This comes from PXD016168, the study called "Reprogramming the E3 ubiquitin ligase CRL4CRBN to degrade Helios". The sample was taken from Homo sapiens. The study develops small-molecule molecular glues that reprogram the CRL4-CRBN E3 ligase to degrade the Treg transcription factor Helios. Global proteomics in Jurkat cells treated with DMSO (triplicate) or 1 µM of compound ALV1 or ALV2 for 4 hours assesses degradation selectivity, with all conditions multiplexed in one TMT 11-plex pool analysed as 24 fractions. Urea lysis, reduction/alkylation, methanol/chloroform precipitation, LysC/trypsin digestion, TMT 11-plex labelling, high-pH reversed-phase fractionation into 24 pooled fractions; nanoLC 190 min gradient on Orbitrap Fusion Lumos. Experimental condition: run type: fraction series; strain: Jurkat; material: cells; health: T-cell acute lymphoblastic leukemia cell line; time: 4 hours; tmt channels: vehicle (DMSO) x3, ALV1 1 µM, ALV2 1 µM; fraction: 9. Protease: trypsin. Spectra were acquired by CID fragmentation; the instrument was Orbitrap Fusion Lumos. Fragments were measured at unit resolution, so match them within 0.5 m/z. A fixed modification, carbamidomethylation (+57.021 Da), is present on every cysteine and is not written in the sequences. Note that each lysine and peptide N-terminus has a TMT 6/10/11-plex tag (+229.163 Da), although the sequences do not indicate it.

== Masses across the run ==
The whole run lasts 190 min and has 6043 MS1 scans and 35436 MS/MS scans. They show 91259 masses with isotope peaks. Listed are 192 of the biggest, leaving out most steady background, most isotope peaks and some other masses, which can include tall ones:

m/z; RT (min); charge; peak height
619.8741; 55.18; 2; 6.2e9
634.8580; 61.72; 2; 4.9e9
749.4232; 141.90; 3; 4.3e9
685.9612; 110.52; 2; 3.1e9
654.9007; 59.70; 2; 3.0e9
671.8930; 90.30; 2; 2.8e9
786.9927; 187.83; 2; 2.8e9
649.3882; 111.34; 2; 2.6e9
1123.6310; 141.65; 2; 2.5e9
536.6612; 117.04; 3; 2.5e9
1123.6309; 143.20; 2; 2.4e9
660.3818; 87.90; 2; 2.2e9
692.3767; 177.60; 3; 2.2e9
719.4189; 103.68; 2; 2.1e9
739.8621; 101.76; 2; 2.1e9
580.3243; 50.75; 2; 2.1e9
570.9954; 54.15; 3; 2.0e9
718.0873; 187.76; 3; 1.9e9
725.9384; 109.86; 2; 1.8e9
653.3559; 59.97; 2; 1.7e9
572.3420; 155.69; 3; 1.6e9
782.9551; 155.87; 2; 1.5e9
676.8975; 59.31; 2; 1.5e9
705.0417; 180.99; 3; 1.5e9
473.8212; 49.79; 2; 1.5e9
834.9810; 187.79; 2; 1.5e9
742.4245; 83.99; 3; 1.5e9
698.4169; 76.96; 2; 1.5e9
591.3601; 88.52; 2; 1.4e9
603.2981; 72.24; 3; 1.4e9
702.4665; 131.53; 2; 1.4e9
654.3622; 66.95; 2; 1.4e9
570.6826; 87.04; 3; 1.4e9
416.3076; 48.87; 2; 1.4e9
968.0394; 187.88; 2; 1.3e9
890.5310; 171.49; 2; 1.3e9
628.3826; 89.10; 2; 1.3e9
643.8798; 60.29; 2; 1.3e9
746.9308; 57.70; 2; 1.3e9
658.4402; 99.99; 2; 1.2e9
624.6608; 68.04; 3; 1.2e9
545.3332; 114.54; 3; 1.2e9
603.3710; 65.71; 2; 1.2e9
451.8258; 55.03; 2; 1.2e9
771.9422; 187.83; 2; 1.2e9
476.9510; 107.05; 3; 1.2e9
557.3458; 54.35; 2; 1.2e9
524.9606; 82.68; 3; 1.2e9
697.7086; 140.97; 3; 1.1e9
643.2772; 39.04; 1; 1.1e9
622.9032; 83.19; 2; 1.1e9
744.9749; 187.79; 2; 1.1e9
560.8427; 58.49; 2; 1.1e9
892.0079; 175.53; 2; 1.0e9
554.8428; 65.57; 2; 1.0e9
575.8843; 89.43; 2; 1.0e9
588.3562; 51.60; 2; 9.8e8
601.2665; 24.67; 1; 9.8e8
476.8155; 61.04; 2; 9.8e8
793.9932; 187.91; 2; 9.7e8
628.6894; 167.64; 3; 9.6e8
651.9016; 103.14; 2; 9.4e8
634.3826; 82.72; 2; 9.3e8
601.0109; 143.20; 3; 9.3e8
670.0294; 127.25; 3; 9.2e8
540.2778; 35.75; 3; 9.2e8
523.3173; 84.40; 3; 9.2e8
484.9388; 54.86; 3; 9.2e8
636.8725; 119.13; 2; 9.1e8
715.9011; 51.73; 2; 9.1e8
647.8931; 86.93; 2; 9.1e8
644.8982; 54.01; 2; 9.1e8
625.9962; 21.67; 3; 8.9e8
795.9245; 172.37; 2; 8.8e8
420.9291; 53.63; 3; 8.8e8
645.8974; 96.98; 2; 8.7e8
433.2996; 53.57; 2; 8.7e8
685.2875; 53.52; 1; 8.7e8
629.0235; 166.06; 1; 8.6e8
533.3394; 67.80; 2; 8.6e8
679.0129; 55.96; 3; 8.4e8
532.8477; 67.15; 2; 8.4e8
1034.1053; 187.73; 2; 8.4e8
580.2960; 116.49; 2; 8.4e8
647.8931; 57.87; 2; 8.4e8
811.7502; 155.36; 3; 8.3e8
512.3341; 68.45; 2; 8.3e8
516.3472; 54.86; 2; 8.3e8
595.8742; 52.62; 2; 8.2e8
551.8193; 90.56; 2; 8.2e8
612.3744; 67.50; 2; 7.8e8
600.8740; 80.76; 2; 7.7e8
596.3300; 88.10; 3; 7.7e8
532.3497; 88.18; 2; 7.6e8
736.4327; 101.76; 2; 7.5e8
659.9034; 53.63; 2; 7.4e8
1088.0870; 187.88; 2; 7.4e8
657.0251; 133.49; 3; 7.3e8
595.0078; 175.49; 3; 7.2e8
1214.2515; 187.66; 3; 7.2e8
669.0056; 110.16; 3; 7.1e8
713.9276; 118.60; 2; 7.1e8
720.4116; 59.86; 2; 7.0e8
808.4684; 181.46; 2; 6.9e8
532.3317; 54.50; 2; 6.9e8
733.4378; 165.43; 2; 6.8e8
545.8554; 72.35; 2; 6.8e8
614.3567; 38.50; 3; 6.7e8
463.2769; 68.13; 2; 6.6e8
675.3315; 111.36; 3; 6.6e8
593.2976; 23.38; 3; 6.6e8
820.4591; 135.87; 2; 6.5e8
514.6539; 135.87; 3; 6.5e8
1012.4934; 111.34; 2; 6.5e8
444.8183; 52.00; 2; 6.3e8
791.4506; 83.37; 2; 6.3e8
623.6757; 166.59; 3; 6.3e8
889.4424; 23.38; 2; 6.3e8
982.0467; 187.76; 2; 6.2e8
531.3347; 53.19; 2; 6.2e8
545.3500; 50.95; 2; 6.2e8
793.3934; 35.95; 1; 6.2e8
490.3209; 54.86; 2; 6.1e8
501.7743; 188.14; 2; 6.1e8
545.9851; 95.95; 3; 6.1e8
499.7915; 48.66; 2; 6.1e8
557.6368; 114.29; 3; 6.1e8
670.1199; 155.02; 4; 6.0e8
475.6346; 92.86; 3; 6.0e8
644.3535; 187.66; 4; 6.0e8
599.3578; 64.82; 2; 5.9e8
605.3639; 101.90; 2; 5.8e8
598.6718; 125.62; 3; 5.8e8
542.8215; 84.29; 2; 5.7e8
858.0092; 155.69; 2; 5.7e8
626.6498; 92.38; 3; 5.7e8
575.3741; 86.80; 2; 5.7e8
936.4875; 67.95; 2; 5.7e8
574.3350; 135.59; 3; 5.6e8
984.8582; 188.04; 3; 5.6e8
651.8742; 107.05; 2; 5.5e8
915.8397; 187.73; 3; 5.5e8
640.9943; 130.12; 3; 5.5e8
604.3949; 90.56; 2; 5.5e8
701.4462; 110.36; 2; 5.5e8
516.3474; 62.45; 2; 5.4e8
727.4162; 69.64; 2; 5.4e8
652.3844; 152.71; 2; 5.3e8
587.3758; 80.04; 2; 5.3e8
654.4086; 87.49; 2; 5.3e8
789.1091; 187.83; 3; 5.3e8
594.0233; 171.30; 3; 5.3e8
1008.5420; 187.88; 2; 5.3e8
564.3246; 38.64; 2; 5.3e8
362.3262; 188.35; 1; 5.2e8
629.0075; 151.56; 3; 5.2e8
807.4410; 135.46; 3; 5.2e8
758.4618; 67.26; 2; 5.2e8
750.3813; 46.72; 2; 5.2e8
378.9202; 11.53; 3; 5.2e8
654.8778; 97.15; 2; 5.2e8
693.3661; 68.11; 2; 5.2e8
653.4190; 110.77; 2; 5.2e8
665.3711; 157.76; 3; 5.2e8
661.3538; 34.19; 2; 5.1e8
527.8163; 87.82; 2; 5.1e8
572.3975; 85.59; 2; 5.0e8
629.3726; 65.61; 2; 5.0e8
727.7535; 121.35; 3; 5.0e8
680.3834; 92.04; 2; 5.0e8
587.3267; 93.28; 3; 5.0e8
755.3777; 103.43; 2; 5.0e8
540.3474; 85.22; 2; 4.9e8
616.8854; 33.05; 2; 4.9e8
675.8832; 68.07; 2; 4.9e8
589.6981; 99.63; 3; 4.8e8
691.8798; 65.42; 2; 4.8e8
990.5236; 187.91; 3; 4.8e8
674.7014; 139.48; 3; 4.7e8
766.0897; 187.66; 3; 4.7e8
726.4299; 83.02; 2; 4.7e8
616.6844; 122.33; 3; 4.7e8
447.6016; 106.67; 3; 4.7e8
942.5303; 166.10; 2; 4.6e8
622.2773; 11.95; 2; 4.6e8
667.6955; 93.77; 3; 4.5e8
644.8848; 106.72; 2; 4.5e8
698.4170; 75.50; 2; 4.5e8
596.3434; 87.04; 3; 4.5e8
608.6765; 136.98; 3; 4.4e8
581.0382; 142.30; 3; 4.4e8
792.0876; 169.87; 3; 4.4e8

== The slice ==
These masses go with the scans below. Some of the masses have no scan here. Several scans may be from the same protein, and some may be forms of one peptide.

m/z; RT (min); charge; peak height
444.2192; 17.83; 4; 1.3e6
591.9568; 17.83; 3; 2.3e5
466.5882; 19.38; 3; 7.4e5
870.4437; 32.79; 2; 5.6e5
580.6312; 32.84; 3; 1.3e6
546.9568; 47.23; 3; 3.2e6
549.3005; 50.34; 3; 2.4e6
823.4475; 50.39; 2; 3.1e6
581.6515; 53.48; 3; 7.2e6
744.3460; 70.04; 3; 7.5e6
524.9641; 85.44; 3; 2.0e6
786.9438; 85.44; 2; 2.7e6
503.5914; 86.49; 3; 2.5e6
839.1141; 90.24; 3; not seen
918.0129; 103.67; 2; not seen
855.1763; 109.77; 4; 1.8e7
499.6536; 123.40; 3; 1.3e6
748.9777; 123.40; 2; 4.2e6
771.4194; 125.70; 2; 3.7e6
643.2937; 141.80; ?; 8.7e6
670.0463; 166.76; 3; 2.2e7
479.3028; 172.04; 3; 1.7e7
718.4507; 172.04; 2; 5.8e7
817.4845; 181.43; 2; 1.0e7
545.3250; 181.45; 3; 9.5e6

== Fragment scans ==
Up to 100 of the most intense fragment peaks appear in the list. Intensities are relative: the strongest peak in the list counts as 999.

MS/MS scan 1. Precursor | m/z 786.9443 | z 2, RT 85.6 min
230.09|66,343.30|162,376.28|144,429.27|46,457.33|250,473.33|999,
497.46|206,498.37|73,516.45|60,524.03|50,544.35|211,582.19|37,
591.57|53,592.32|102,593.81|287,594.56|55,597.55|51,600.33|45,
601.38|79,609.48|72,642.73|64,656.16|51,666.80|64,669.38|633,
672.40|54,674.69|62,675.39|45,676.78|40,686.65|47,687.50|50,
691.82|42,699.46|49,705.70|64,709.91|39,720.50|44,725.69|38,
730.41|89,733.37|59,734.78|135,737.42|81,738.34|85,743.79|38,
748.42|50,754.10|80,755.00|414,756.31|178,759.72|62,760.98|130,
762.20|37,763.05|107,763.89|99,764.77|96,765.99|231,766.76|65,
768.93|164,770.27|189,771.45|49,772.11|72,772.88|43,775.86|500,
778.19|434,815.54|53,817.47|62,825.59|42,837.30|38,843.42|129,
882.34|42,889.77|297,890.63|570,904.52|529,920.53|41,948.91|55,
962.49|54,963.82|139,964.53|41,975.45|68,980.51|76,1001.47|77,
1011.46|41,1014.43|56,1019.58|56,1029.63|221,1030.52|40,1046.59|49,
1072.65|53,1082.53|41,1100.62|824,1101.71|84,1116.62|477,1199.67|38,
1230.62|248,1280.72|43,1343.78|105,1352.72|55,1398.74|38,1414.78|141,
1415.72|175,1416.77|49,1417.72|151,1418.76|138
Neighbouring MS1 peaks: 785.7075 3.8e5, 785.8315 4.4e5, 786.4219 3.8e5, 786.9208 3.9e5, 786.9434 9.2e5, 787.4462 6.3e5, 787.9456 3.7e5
Candidates:
1. LNPDSSWAPK: 99%
Source protein: Mitogen-activated protein kinase-binding protein 1 (MAPKBP1, O60336)
Ions assigned:
y1	376.28
y2	473.33
y3	544.35
y4	730.41
y5	817.47
y6	904.52
y7	1019.58
y8	1116.62
y9	1230.62
b1	343.30
b2	457.33
b4	669.38
b5	756.31
b6	843.42
b7	1029.63
b8	1100.62
b5-H2O	738.34
b7-H2O	1011.46
b8-H2O	1082.53
a2	429.27
precursor-H2O++	778.19
b7 M+1	1030.52
b8 M+1	1101.71

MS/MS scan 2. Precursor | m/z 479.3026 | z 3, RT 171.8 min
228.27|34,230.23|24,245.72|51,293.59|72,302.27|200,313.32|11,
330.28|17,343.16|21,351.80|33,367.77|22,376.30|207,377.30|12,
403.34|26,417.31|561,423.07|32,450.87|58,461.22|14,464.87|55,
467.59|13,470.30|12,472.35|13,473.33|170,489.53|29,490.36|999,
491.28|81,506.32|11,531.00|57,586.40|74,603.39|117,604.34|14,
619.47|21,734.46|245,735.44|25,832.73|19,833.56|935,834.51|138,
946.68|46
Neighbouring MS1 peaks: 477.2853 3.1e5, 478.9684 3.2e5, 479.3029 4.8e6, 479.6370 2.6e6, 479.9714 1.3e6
Candidates:
1. YLLDVLNK: 99%
Source protein: Gamma-tubulin complex component 3 (TUBGCP3, Q96CW5)
Ions assigned:
y1	376.30
y2	490.36
y2++	245.72
y3	603.39
y3++	302.27
y4++	351.80
b2	506.32
b3	619.47
b4	734.46
b4++	367.77
b5	833.56
b5++	417.31
b6	946.68
b7++	531.00
y3-NH3	586.40
b6-H2O++	464.87
y1 M+1	377.30
y2 M+1	491.28
y3 M+1	604.34
b4 M+1	735.44
b5 M+1	834.51

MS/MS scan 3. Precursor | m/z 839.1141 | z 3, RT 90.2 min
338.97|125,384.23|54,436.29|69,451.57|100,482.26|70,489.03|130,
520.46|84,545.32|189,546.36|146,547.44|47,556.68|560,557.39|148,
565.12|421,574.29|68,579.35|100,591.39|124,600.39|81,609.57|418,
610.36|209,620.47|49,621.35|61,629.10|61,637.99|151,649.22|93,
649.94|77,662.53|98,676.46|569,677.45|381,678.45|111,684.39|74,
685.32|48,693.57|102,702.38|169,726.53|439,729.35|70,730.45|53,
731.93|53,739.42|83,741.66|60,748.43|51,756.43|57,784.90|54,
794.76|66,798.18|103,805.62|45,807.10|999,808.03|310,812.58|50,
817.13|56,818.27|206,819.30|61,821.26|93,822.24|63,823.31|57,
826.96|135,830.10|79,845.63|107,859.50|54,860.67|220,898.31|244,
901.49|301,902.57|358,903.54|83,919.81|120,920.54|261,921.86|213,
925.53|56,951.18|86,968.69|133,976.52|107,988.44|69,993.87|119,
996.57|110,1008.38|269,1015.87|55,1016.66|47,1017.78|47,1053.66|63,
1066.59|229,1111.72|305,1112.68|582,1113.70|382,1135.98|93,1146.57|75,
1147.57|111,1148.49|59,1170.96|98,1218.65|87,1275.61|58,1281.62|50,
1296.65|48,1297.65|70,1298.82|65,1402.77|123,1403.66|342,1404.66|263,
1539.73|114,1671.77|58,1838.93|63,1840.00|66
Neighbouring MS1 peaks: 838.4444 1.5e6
Candidates:
1. VSEPSGDSSAAGQPLGPAPPPPIR via the M+2 peak: 95%
Source protein: Tonsoku-like protein (TONSL, Q96HA7)
Ions assigned:
y4	482.26
y5	579.35
y6	676.46
y6++	338.97
y11	1111.72
y11++	556.68
y12++	620.47
y13	1296.65
y13++	649.22
y14++	684.39
b3	545.32
b5	729.35
b8	988.44
b10	1146.57
b11++	609.57
b12++	637.99
b13	1402.77
b18++	919.81
y10-H2O	996.57
y9++ or b7++	451.57
b15-H2O++ or y17-H2O++	798.18
y17++ or b15++	807.10
b7 or y9	901.49

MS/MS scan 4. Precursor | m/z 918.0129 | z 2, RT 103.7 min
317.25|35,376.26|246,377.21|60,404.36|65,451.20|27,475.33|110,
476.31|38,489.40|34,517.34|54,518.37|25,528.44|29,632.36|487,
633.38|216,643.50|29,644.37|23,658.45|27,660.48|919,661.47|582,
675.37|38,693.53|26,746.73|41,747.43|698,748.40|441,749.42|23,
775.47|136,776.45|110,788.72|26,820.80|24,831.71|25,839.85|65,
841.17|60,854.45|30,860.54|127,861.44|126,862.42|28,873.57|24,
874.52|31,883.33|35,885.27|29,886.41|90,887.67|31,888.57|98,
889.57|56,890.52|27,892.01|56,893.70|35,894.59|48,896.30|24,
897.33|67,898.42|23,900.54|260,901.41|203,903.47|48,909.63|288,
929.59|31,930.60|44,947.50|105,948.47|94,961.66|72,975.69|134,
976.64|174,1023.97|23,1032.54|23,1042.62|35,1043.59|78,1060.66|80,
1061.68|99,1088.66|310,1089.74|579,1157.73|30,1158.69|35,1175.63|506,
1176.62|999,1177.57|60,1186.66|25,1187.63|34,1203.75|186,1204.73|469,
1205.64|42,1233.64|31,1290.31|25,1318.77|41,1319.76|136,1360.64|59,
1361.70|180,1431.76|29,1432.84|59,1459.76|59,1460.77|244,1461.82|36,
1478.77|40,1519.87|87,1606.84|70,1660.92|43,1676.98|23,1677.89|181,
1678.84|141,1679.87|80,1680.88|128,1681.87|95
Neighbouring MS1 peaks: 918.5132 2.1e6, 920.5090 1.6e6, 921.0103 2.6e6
Candidates:
1. SSLDDLSIDGQVK: 99%
Source protein: Monoacylglycerol lipase ABHD6 (ABHD6, Q9BV23)
Ions assigned:
y2	475.33
y4	660.48
y5	775.47
y6	888.57
y7	975.69
y8	1088.66
y9	1203.75
y10	1318.77
b1	317.25
b2	404.36
b3	517.34
b4	632.36
b5	747.43
b6	860.54
b7	947.50
b8	1060.66
b9	1175.63
b11	1360.64
b12	1459.76
y4-NH3	643.50
y9-NH3	1186.66
b7-H2O	929.59
b8-H2O	1042.62
a3	489.40
y1 or a2	376.26
y2 M+1	476.31
b3 M+1	518.37
b4 M+1	633.38
b5 M+1	748.40
y6 M+1	889.57

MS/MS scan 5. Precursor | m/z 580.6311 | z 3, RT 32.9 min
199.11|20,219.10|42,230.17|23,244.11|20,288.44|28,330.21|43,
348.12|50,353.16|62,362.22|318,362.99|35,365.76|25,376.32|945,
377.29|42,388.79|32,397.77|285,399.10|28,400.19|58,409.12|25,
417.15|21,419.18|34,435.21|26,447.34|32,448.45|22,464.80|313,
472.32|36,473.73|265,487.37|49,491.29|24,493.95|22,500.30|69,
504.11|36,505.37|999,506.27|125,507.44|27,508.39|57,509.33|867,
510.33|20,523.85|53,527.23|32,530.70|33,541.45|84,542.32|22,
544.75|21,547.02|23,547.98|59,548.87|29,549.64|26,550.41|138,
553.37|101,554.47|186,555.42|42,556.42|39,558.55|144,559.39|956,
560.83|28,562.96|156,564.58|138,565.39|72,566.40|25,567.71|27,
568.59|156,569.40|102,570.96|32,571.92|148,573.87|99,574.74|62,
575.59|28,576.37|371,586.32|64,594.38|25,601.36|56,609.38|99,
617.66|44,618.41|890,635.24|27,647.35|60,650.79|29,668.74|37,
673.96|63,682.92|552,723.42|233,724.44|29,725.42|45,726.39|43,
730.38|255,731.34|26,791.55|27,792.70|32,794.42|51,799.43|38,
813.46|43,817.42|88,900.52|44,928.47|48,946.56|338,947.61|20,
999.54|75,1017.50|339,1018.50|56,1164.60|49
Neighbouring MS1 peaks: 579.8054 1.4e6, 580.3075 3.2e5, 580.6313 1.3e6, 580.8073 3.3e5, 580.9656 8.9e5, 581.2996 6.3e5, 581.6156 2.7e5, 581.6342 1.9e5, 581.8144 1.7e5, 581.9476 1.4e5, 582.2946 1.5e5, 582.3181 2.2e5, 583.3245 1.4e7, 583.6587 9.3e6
Candidates:
1. IEEESEAM[+15.9949]AEK: 99%
Source protein: Vacuolar protein sorting-associated protein 37C (VPS37C, A5D8V6)
Ions assigned:
y1	376.32
y2	505.37
y3	576.37
y4	723.42
y4++	362.22
y5	794.42
y5++	397.77
b2	472.32
b3	601.36
b4	730.38
b5	817.42
b6	946.56
b6++	473.73
b7	1017.50
b7++	509.33
b8	1164.60
b9++	618.41
b10++	682.92
y2-H2O	487.37
y3-NH3	559.39
b5-H2O	799.43
b6-H2O	928.47
b6-H2O++	464.80
b7-H2O	999.54
b8-H2O++	573.87
b9-H2O++	609.38
y1 M+1	377.29
y2 M+1	506.27
y4 M+1	724.44
b4 M+1	731.34
b6 M+1	947.61
b7 M+1	1018.50

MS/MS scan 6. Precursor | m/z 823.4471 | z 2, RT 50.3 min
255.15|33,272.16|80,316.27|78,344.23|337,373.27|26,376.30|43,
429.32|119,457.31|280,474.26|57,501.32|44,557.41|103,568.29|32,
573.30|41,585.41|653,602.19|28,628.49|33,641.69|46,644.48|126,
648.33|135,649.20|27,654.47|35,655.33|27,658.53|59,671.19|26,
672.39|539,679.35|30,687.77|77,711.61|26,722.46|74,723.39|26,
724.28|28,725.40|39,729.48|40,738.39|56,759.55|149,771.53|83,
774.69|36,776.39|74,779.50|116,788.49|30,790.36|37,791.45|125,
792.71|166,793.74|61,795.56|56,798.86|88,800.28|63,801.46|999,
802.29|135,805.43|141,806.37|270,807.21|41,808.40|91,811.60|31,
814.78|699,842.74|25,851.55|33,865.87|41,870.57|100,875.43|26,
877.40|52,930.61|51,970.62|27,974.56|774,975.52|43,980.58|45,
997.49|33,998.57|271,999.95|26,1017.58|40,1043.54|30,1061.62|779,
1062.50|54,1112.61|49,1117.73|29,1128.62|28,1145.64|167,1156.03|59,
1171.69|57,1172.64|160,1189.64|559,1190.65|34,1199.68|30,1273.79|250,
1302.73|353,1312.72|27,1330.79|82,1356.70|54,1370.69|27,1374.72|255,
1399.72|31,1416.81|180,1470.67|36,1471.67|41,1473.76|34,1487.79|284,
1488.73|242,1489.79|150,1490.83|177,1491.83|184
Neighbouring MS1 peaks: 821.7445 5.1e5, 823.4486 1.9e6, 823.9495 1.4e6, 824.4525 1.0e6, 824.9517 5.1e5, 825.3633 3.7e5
Candidates:
1. NLQSPTQFQTPR: 99%
Source protein: Serine/threonine-protein kinase ULK1 (ULK1, O75385)
Ions assigned:
y2	272.16
y3	373.27
y4	501.32
y5	648.33
y6	776.39
y7	877.40
y8	974.56
y9	1061.62
y10	1189.64
y11	1302.73
b1	344.23
b2	457.31
b3	585.41
b4	672.39
b6	870.57
b7	998.57
b8	1145.64
b9	1273.79
b10	1374.72
y2-NH3	255.15
y9-H2O	1043.54
y10-H2O	1171.69
y10-NH3	1172.64
b3-NH3	568.29
b4-H2O	654.47
b7-H2O	980.58
b8-NH3	1128.62
b10-H2O	1356.70
a1	316.27
a2	429.32
a3	557.41
a4	644.48
a7	970.62
precursor-H2O++	814.78
y5 M+1	649.20
y8 M+1	975.52
y9 M+1	1062.50
y10 M+1	1190.65

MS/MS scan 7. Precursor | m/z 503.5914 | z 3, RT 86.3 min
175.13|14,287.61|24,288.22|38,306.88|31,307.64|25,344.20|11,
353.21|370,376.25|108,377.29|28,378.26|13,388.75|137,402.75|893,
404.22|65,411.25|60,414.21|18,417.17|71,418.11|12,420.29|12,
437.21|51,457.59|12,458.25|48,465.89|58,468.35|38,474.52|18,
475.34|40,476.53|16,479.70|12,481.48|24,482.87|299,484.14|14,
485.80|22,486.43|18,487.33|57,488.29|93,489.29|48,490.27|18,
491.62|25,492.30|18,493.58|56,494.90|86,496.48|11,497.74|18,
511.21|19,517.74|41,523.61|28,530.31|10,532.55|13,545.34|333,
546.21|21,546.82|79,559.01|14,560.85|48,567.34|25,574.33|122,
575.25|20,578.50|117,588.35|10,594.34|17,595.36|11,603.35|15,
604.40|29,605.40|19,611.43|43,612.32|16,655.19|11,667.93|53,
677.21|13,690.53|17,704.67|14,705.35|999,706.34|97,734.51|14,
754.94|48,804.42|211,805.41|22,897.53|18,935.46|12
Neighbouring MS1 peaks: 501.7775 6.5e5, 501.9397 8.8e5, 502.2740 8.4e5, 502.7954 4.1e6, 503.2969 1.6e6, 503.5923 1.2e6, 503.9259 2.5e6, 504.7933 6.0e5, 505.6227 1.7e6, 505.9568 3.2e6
Candidates:
1. ALCMVCGAEIR: 99%
Source protein: Spindlin interactor and repressor of chromatin-binding protein (SPINDOC, Q9BUA3)
Ions assigned:
y2	288.22
y3	417.17
y4	488.29
y5	545.34
y6++	353.21
y8++	468.35
b3	574.33
b6++	482.87
b8++	546.82
b9++	611.43
b10++	667.93
y7++ or b5++	402.75
y6 or b4	705.35
y7 or b5	804.42
y3 M+1	418.11
y5 M+1	546.21
b3 M+1	575.25

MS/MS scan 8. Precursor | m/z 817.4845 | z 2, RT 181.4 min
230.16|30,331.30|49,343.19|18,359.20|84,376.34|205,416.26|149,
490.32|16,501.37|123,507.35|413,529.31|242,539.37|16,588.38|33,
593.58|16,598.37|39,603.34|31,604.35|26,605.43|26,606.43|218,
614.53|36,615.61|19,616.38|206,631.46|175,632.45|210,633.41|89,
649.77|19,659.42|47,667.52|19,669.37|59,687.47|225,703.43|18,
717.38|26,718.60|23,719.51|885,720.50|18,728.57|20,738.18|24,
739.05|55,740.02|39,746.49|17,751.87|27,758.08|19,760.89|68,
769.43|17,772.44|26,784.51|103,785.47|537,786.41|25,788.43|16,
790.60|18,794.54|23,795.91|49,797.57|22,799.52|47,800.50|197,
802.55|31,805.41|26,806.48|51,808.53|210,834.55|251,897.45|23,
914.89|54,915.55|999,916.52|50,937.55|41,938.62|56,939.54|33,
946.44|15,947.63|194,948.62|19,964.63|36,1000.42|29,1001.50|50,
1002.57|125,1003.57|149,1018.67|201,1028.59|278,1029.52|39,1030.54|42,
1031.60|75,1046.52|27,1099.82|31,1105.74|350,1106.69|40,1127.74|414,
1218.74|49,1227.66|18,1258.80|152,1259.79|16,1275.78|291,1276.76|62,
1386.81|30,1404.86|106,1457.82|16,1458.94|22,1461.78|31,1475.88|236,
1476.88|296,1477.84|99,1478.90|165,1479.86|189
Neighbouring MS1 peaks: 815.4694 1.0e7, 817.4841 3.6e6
Candidates:
1. EGLSALDLVMK: 99%
Source protein: Inhibitor of Bruton tyrosine kinase (IBTK, Q9P2D0)
Ions assigned:
y1	376.34
y2	507.35
y3	606.43
y4	719.51
y5	834.55
y6	947.63
y7	1018.67
y8	1105.74
y9	1218.74
y10	1275.78
b1	359.20
b2	416.26
b3	529.31
b4	616.38
b5	687.47
b6	800.50
b7	915.55
b8	1028.59
b9	1127.74
b4-H2O	598.37
b5-H2O	669.37
b7-H2O	897.45
a1	331.30
a3	501.37
a5	659.42
b10 or y10-NH3	1258.80
precursor-H2O++	808.53
y4 M+1	720.50
b7 M+1	916.52
y6 M+1	948.62
b8 M+1	1029.52
y8 M+1	1106.69
y10 M+1	1276.76

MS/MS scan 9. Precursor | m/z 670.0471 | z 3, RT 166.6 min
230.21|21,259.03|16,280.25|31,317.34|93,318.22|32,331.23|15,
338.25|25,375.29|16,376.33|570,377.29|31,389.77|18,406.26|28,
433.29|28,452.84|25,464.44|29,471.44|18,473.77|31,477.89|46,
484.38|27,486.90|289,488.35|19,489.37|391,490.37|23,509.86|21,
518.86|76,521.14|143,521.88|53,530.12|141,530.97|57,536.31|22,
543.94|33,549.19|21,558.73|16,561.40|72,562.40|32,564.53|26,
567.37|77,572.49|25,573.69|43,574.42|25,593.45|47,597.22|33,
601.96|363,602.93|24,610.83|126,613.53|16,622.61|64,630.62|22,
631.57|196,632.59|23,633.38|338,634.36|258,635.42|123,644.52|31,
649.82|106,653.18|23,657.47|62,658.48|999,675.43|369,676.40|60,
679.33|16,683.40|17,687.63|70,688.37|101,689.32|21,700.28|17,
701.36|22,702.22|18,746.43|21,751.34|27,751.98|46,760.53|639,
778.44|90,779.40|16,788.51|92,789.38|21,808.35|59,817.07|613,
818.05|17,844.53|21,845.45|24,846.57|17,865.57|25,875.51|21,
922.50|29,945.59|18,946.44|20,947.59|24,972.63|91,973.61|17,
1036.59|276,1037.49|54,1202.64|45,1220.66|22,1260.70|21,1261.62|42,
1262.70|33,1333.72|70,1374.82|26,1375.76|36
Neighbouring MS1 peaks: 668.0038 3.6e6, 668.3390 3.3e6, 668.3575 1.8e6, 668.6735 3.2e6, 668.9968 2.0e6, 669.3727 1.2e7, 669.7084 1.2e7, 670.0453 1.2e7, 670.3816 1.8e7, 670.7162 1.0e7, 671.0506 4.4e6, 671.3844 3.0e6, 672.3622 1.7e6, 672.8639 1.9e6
Candidates:
1. SQSVFSGNPSIWLK: 99%
Source protein: Transmembrane protein 214 (TMEM214, Q6NUQ4)
Ions assigned:
y1	376.33
y2	489.37
y3	675.43
y3++	338.25
y4	788.51
y5	875.51
y6	972.63
y6++	486.90
y7++	543.94
y8++	572.49
b1	317.34
b4	631.57
b5	778.44
b6	865.57
b7	922.50
b8	1036.59
b8++	518.86
b9++	567.37
b10	1220.66
b10++	610.83
b11	1333.72
b12++	760.53
b13++	817.07
y3-H2O	657.47
b10-H2O	1202.64
b10-H2O++	601.96
b11-H2O++ or y3-NH3	658.48
y1 M+1	377.29
y2 M+1	490.37
b4 M+1	632.59
y3 M+1	676.40
b5 M+1	779.40
y4 M+1	789.38
y6 M+1	973.61
b8 M+1	1037.49

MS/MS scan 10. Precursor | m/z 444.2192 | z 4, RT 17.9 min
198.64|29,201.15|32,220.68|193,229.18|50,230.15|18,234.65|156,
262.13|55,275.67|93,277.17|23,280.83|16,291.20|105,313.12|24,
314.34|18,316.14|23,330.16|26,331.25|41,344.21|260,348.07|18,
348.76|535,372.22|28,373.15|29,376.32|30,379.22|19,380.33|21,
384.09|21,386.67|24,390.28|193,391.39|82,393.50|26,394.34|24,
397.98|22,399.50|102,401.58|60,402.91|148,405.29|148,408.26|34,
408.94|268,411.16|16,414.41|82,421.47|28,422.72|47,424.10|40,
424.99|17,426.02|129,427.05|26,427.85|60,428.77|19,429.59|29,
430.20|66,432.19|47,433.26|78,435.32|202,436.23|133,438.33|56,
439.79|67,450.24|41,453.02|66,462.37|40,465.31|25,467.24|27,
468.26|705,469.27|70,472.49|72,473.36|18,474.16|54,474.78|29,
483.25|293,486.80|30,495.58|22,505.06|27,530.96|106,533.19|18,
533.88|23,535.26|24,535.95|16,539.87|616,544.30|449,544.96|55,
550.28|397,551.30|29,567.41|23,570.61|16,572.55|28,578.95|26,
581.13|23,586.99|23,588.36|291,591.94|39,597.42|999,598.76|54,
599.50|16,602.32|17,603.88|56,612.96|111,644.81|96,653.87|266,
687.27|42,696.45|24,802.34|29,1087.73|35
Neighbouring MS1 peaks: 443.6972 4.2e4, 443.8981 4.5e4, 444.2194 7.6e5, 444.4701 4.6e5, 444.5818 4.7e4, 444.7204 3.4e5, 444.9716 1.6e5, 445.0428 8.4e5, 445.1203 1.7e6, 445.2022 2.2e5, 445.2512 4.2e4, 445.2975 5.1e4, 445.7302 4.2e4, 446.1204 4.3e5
Candidates:
1. THLDIYDHCQSR: 99%
Source protein: Tonsoku-like protein (TONSL, Q96HA7)
Ions assigned:
y2	262.13
y3	390.28
y4	550.28
y4++	275.67
y5	687.27
y5++	344.21
y6	802.34
y7++	483.25
y8++	539.87
y9++	597.42
y10++	653.87
b1	331.25
b2	468.26
b2++	234.65
b3++	291.20
b4	696.45
b4++	348.76
b5++	405.29
b7	1087.73
b7++	544.30
b8++	612.96
b8+++	408.94
y3-H2O	372.22
y8-H2O++	530.96
y9-H2O++	588.36
y10-H2O++	644.81
b2-H2O	450.24
b2 M+1	469.27
y4 M+1	551.30

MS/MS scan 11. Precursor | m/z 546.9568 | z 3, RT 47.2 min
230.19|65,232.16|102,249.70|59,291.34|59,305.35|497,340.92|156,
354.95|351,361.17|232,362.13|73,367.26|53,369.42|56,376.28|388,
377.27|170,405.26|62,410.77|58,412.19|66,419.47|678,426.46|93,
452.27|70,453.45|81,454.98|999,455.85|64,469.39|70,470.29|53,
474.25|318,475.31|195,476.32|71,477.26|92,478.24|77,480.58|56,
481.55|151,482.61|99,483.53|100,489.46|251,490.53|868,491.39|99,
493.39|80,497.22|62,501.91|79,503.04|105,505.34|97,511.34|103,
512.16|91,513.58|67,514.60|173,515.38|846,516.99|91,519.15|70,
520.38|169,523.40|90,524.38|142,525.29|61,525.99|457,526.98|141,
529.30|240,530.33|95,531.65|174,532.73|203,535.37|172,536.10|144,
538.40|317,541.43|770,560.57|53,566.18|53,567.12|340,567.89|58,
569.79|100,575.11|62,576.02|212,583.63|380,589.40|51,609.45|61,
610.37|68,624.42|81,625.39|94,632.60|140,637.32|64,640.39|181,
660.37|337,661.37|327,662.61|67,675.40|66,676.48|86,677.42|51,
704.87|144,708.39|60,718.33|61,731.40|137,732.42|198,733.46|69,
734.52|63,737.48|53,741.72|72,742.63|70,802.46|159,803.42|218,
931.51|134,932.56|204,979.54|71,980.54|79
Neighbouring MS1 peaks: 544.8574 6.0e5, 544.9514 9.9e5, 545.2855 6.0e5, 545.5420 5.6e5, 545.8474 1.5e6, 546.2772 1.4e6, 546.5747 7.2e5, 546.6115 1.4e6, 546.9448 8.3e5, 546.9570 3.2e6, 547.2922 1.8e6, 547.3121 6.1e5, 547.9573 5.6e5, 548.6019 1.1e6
Candidates:
1. HNQVEAAWLEGR: 99%
Source protein: E3 ubiquitin-protein ligase TRIM35 (TRIM35, Q9UPQ4)
Ions assigned:
y2	232.16
y3	361.17
y4	474.25
y5	660.37
y6	731.40
y7	802.46
y8	931.51
b1	367.26
b3	609.45
b3++	305.35
b4	708.39
b4++	354.95
b5++	419.47
b6++	454.98
b7	979.54
b7++	490.53
b8++	583.63
y3 M+1	362.13

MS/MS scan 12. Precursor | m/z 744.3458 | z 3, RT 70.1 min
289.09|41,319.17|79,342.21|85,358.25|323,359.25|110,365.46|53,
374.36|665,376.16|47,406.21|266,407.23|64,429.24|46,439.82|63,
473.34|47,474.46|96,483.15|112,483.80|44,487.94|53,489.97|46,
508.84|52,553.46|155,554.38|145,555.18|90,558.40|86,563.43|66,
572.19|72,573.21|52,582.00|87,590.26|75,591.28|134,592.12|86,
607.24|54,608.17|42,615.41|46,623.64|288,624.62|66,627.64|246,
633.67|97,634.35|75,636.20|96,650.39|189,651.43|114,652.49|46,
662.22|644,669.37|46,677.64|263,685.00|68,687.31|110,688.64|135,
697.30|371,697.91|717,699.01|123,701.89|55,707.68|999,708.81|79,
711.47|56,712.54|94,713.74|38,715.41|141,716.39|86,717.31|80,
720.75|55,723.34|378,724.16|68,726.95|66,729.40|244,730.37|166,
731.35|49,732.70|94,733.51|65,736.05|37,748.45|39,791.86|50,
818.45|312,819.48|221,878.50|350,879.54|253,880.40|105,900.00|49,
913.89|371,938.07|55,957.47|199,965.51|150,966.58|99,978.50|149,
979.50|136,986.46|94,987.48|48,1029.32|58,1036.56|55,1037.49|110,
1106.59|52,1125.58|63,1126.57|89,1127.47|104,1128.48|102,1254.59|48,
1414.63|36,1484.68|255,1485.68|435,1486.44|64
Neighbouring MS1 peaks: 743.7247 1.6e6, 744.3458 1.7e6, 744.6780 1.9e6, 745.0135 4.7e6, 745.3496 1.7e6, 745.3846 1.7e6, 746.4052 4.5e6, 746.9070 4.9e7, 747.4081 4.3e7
Candidates:
1. QPPYYSCQCAPPFSGSR: 99%
Source protein: Neurogenic locus notch homolog protein 2 (NOTCH2, Q04721)
Ions assigned:
y3	319.17
y4	406.21
y6	650.39
y7++	374.36
y8	818.45
y9	978.50
y9++	489.97
y10	1106.59
y11++	633.67
y12++	677.64
b1	358.25
b4	715.41
b5	878.50
b6	965.51
b7	1125.58
b8++	627.64
b9++	707.68
b10	1484.68
b13++	913.89
y7-H2O	729.40
b1 M+1	359.25
y4 M+1	407.23
b4 M+1	716.39
b5 M+1	879.54
b6 M+1	966.58

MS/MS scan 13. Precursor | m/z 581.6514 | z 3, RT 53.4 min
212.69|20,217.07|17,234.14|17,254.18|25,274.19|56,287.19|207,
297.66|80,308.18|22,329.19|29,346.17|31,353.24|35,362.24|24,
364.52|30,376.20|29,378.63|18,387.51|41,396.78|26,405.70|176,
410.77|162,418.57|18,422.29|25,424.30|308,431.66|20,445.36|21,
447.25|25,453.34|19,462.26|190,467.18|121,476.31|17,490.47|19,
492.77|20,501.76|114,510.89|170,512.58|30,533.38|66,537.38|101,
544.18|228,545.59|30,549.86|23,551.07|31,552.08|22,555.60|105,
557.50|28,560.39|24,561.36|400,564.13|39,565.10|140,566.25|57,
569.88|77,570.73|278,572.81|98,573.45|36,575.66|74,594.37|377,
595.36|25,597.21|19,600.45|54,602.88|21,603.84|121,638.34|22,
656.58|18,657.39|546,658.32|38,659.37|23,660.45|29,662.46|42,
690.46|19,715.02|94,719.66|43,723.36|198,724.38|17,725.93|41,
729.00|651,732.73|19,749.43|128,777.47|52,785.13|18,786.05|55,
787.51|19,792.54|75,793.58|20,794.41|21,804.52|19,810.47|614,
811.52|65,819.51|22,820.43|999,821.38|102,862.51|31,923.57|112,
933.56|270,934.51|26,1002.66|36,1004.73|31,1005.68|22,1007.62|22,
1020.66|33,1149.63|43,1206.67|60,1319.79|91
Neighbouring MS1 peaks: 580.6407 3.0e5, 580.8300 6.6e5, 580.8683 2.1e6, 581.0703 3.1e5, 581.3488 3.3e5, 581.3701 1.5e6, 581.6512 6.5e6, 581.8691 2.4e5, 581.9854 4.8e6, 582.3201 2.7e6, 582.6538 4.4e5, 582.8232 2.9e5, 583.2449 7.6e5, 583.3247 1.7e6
Candidates: none found

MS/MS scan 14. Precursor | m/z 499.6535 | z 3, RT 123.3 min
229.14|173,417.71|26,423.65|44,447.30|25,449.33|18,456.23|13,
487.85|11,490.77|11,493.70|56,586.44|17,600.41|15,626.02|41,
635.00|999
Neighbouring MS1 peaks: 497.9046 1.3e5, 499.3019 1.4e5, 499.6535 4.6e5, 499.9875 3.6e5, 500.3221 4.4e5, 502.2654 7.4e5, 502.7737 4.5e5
Candidates:
1. QLEPTLKPL: 90%
Source protein: Charged multivesicular body protein 7 (CHMP7, Q8WUX9)
Ions assigned:
y2	229.14
b3	600.41
b7++	635.00
b6-H2O++	447.30
b7-H2O++	626.02
precursor-H2O+++	493.70

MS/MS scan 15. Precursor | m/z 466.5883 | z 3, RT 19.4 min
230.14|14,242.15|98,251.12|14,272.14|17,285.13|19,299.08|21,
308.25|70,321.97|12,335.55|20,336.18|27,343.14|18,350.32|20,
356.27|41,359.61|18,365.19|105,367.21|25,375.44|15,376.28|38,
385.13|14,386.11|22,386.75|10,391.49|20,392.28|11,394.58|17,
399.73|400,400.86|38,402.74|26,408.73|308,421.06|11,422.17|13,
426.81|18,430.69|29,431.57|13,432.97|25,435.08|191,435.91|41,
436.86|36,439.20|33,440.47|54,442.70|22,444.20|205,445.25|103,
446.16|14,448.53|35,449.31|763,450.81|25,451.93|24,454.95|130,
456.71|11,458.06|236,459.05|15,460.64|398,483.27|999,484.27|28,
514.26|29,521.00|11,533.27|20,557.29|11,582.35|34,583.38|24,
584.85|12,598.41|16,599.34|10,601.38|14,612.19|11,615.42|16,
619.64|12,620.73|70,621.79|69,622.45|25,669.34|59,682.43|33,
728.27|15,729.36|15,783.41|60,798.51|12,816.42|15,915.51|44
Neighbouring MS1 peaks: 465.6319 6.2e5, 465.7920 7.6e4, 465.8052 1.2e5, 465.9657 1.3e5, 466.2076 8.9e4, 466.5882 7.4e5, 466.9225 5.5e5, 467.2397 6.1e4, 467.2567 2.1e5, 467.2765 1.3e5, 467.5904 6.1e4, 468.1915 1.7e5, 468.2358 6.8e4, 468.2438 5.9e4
Candidates:
1. HFTNSVPNPR: 99%
Source protein: Charged multivesicular body protein 7 (CHMP7, Q8WUX9)
Ions assigned:
y3	386.11
y4	483.27
y4++	242.15
y5	582.35
y6	669.34
y7	783.41
y8++	442.70
b1	367.21
b2	514.26
b4++	365.19
b5++	408.73
b6	915.51
b6++	458.06
b5-H2O++	399.73
b6-H2O++	449.31
precursor-H2O+++	460.64
y4 M+1	484.27

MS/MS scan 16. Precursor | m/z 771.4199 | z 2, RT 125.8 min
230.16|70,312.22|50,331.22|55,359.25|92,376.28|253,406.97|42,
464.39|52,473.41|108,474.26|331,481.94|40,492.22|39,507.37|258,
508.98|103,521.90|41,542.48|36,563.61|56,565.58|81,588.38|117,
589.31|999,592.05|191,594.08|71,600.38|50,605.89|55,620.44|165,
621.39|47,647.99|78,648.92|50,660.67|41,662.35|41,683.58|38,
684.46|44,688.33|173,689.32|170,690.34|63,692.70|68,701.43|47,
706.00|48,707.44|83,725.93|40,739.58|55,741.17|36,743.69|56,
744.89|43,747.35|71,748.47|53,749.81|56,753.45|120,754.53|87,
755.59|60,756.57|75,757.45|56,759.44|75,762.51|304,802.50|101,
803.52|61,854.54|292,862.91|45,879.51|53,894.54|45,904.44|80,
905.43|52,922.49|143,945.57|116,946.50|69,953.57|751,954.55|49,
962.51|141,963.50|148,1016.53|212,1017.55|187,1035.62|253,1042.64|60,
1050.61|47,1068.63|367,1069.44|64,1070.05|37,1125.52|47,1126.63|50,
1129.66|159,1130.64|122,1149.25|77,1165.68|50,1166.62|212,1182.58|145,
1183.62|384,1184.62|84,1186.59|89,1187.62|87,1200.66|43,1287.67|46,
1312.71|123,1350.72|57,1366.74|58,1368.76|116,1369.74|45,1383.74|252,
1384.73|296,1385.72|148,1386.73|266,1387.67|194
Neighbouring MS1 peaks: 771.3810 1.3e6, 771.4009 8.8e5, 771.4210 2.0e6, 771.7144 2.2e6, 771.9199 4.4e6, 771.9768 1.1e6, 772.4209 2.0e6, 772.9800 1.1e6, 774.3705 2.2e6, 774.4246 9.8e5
Candidates:
1. EDDVSFLMK: 98%
Source protein: E3 ubiquitin-protein ligase TRIM35 (TRIM35, Q9UPQ4)
Ions assigned:
y1	376.28
y2	507.37
y3	620.44
y5	854.54
y6	953.57
y7	1068.63
y8	1183.62
b1	359.25
b2	474.26
b3	589.31
b4	688.33
b6	922.49
b7	1035.62
b8	1166.62
y7-H2O	1050.61
y8-H2O	1165.68
b6-H2O	904.44
a1	331.22
precursor-H2O++	762.51
y3 M+1	621.39
b6-H2O M+1	905.43
y6 M+1	954.55
y7 M+1	1069.44
y8 M+1	1184.62

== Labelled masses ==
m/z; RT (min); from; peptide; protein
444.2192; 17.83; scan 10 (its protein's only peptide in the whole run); THLDIYDHCQSR; TONSL (rests on one peptide)
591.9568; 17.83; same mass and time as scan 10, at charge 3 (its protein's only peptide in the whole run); THLDIYDHCQSR; TONSL (rests on one peptide)
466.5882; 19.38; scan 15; HFTNSVPNPR; CHMP7
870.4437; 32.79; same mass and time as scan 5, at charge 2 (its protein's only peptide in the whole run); IEEESEAM[+15.9949]AEK; VPS37C (rests on one peptide)
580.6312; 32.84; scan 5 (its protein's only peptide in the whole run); IEEESEAM[+15.9949]AEK; VPS37C (rests on one peptide)
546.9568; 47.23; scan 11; HNQVEAAWLEGR; TRIM35
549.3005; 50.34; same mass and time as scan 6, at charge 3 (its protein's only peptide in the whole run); NLQSPTQFQTPR; ULK1 (rests on one peptide)
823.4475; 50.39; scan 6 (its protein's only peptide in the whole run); NLQSPTQFQTPR; ULK1 (rests on one peptide)
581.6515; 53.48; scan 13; unknown; -
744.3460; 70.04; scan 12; QPPYYSCQCAPPFSGSR; NOTCH2
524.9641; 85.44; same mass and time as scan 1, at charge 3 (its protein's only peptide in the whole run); LNPDSSWAPK; MAPKBP1 (rests on one peptide)
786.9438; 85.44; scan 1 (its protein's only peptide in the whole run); LNPDSSWAPK; MAPKBP1 (rests on one peptide)
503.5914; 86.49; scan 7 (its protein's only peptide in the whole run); ALCMVCGAEIR; SPINDOC (rests on one peptide)
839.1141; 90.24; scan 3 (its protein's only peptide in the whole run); VSEPSGDSSAAGQPLGPAPPPPIR via the M+2 peak; TONSL (rests on one peptide)
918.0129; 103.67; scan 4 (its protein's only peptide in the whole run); SSLDDLSIDGQVK; ABHD6 (rests on one peptide)
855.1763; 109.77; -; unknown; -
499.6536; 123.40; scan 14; QLEPTLKPL; CHMP7
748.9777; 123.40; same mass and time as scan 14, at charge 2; QLEPTLKPL; CHMP7
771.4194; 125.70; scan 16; EDDVSFLMK; TRIM35
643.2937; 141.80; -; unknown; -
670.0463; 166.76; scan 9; SQSVFSGNPSIWLK; TMEM214
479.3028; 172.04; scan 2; YLLDVLNK; TUBGCP3
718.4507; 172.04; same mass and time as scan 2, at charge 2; YLLDVLNK; TUBGCP3
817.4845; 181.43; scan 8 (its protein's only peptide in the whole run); EGLSALDLVMK; IBTK (rests on one peptide)
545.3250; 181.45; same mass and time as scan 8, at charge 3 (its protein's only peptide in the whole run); EGLSALDLVMK; IBTK (rests on one peptide)

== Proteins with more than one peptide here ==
- Scans 3 and 10: 2 peptides of Tonsoku-like protein (TONSL, Q96HA7). These scans cover residues 116-127 and 911-934 of its 1378 residues.
- Scans 11 and 16: 2 peptides of E3 ubiquitin-protein ligase TRIM35 (TRIM35, Q9UPQ4). These scans cover residues 175-186 and 247-255 of its 493 residues.
- Scans 14 and 15: 2 peptides of Charged multivesicular body protein 7 (CHMP7, Q8WUX9). These scans cover residues 406-415 and 445-453 of its 453 residues.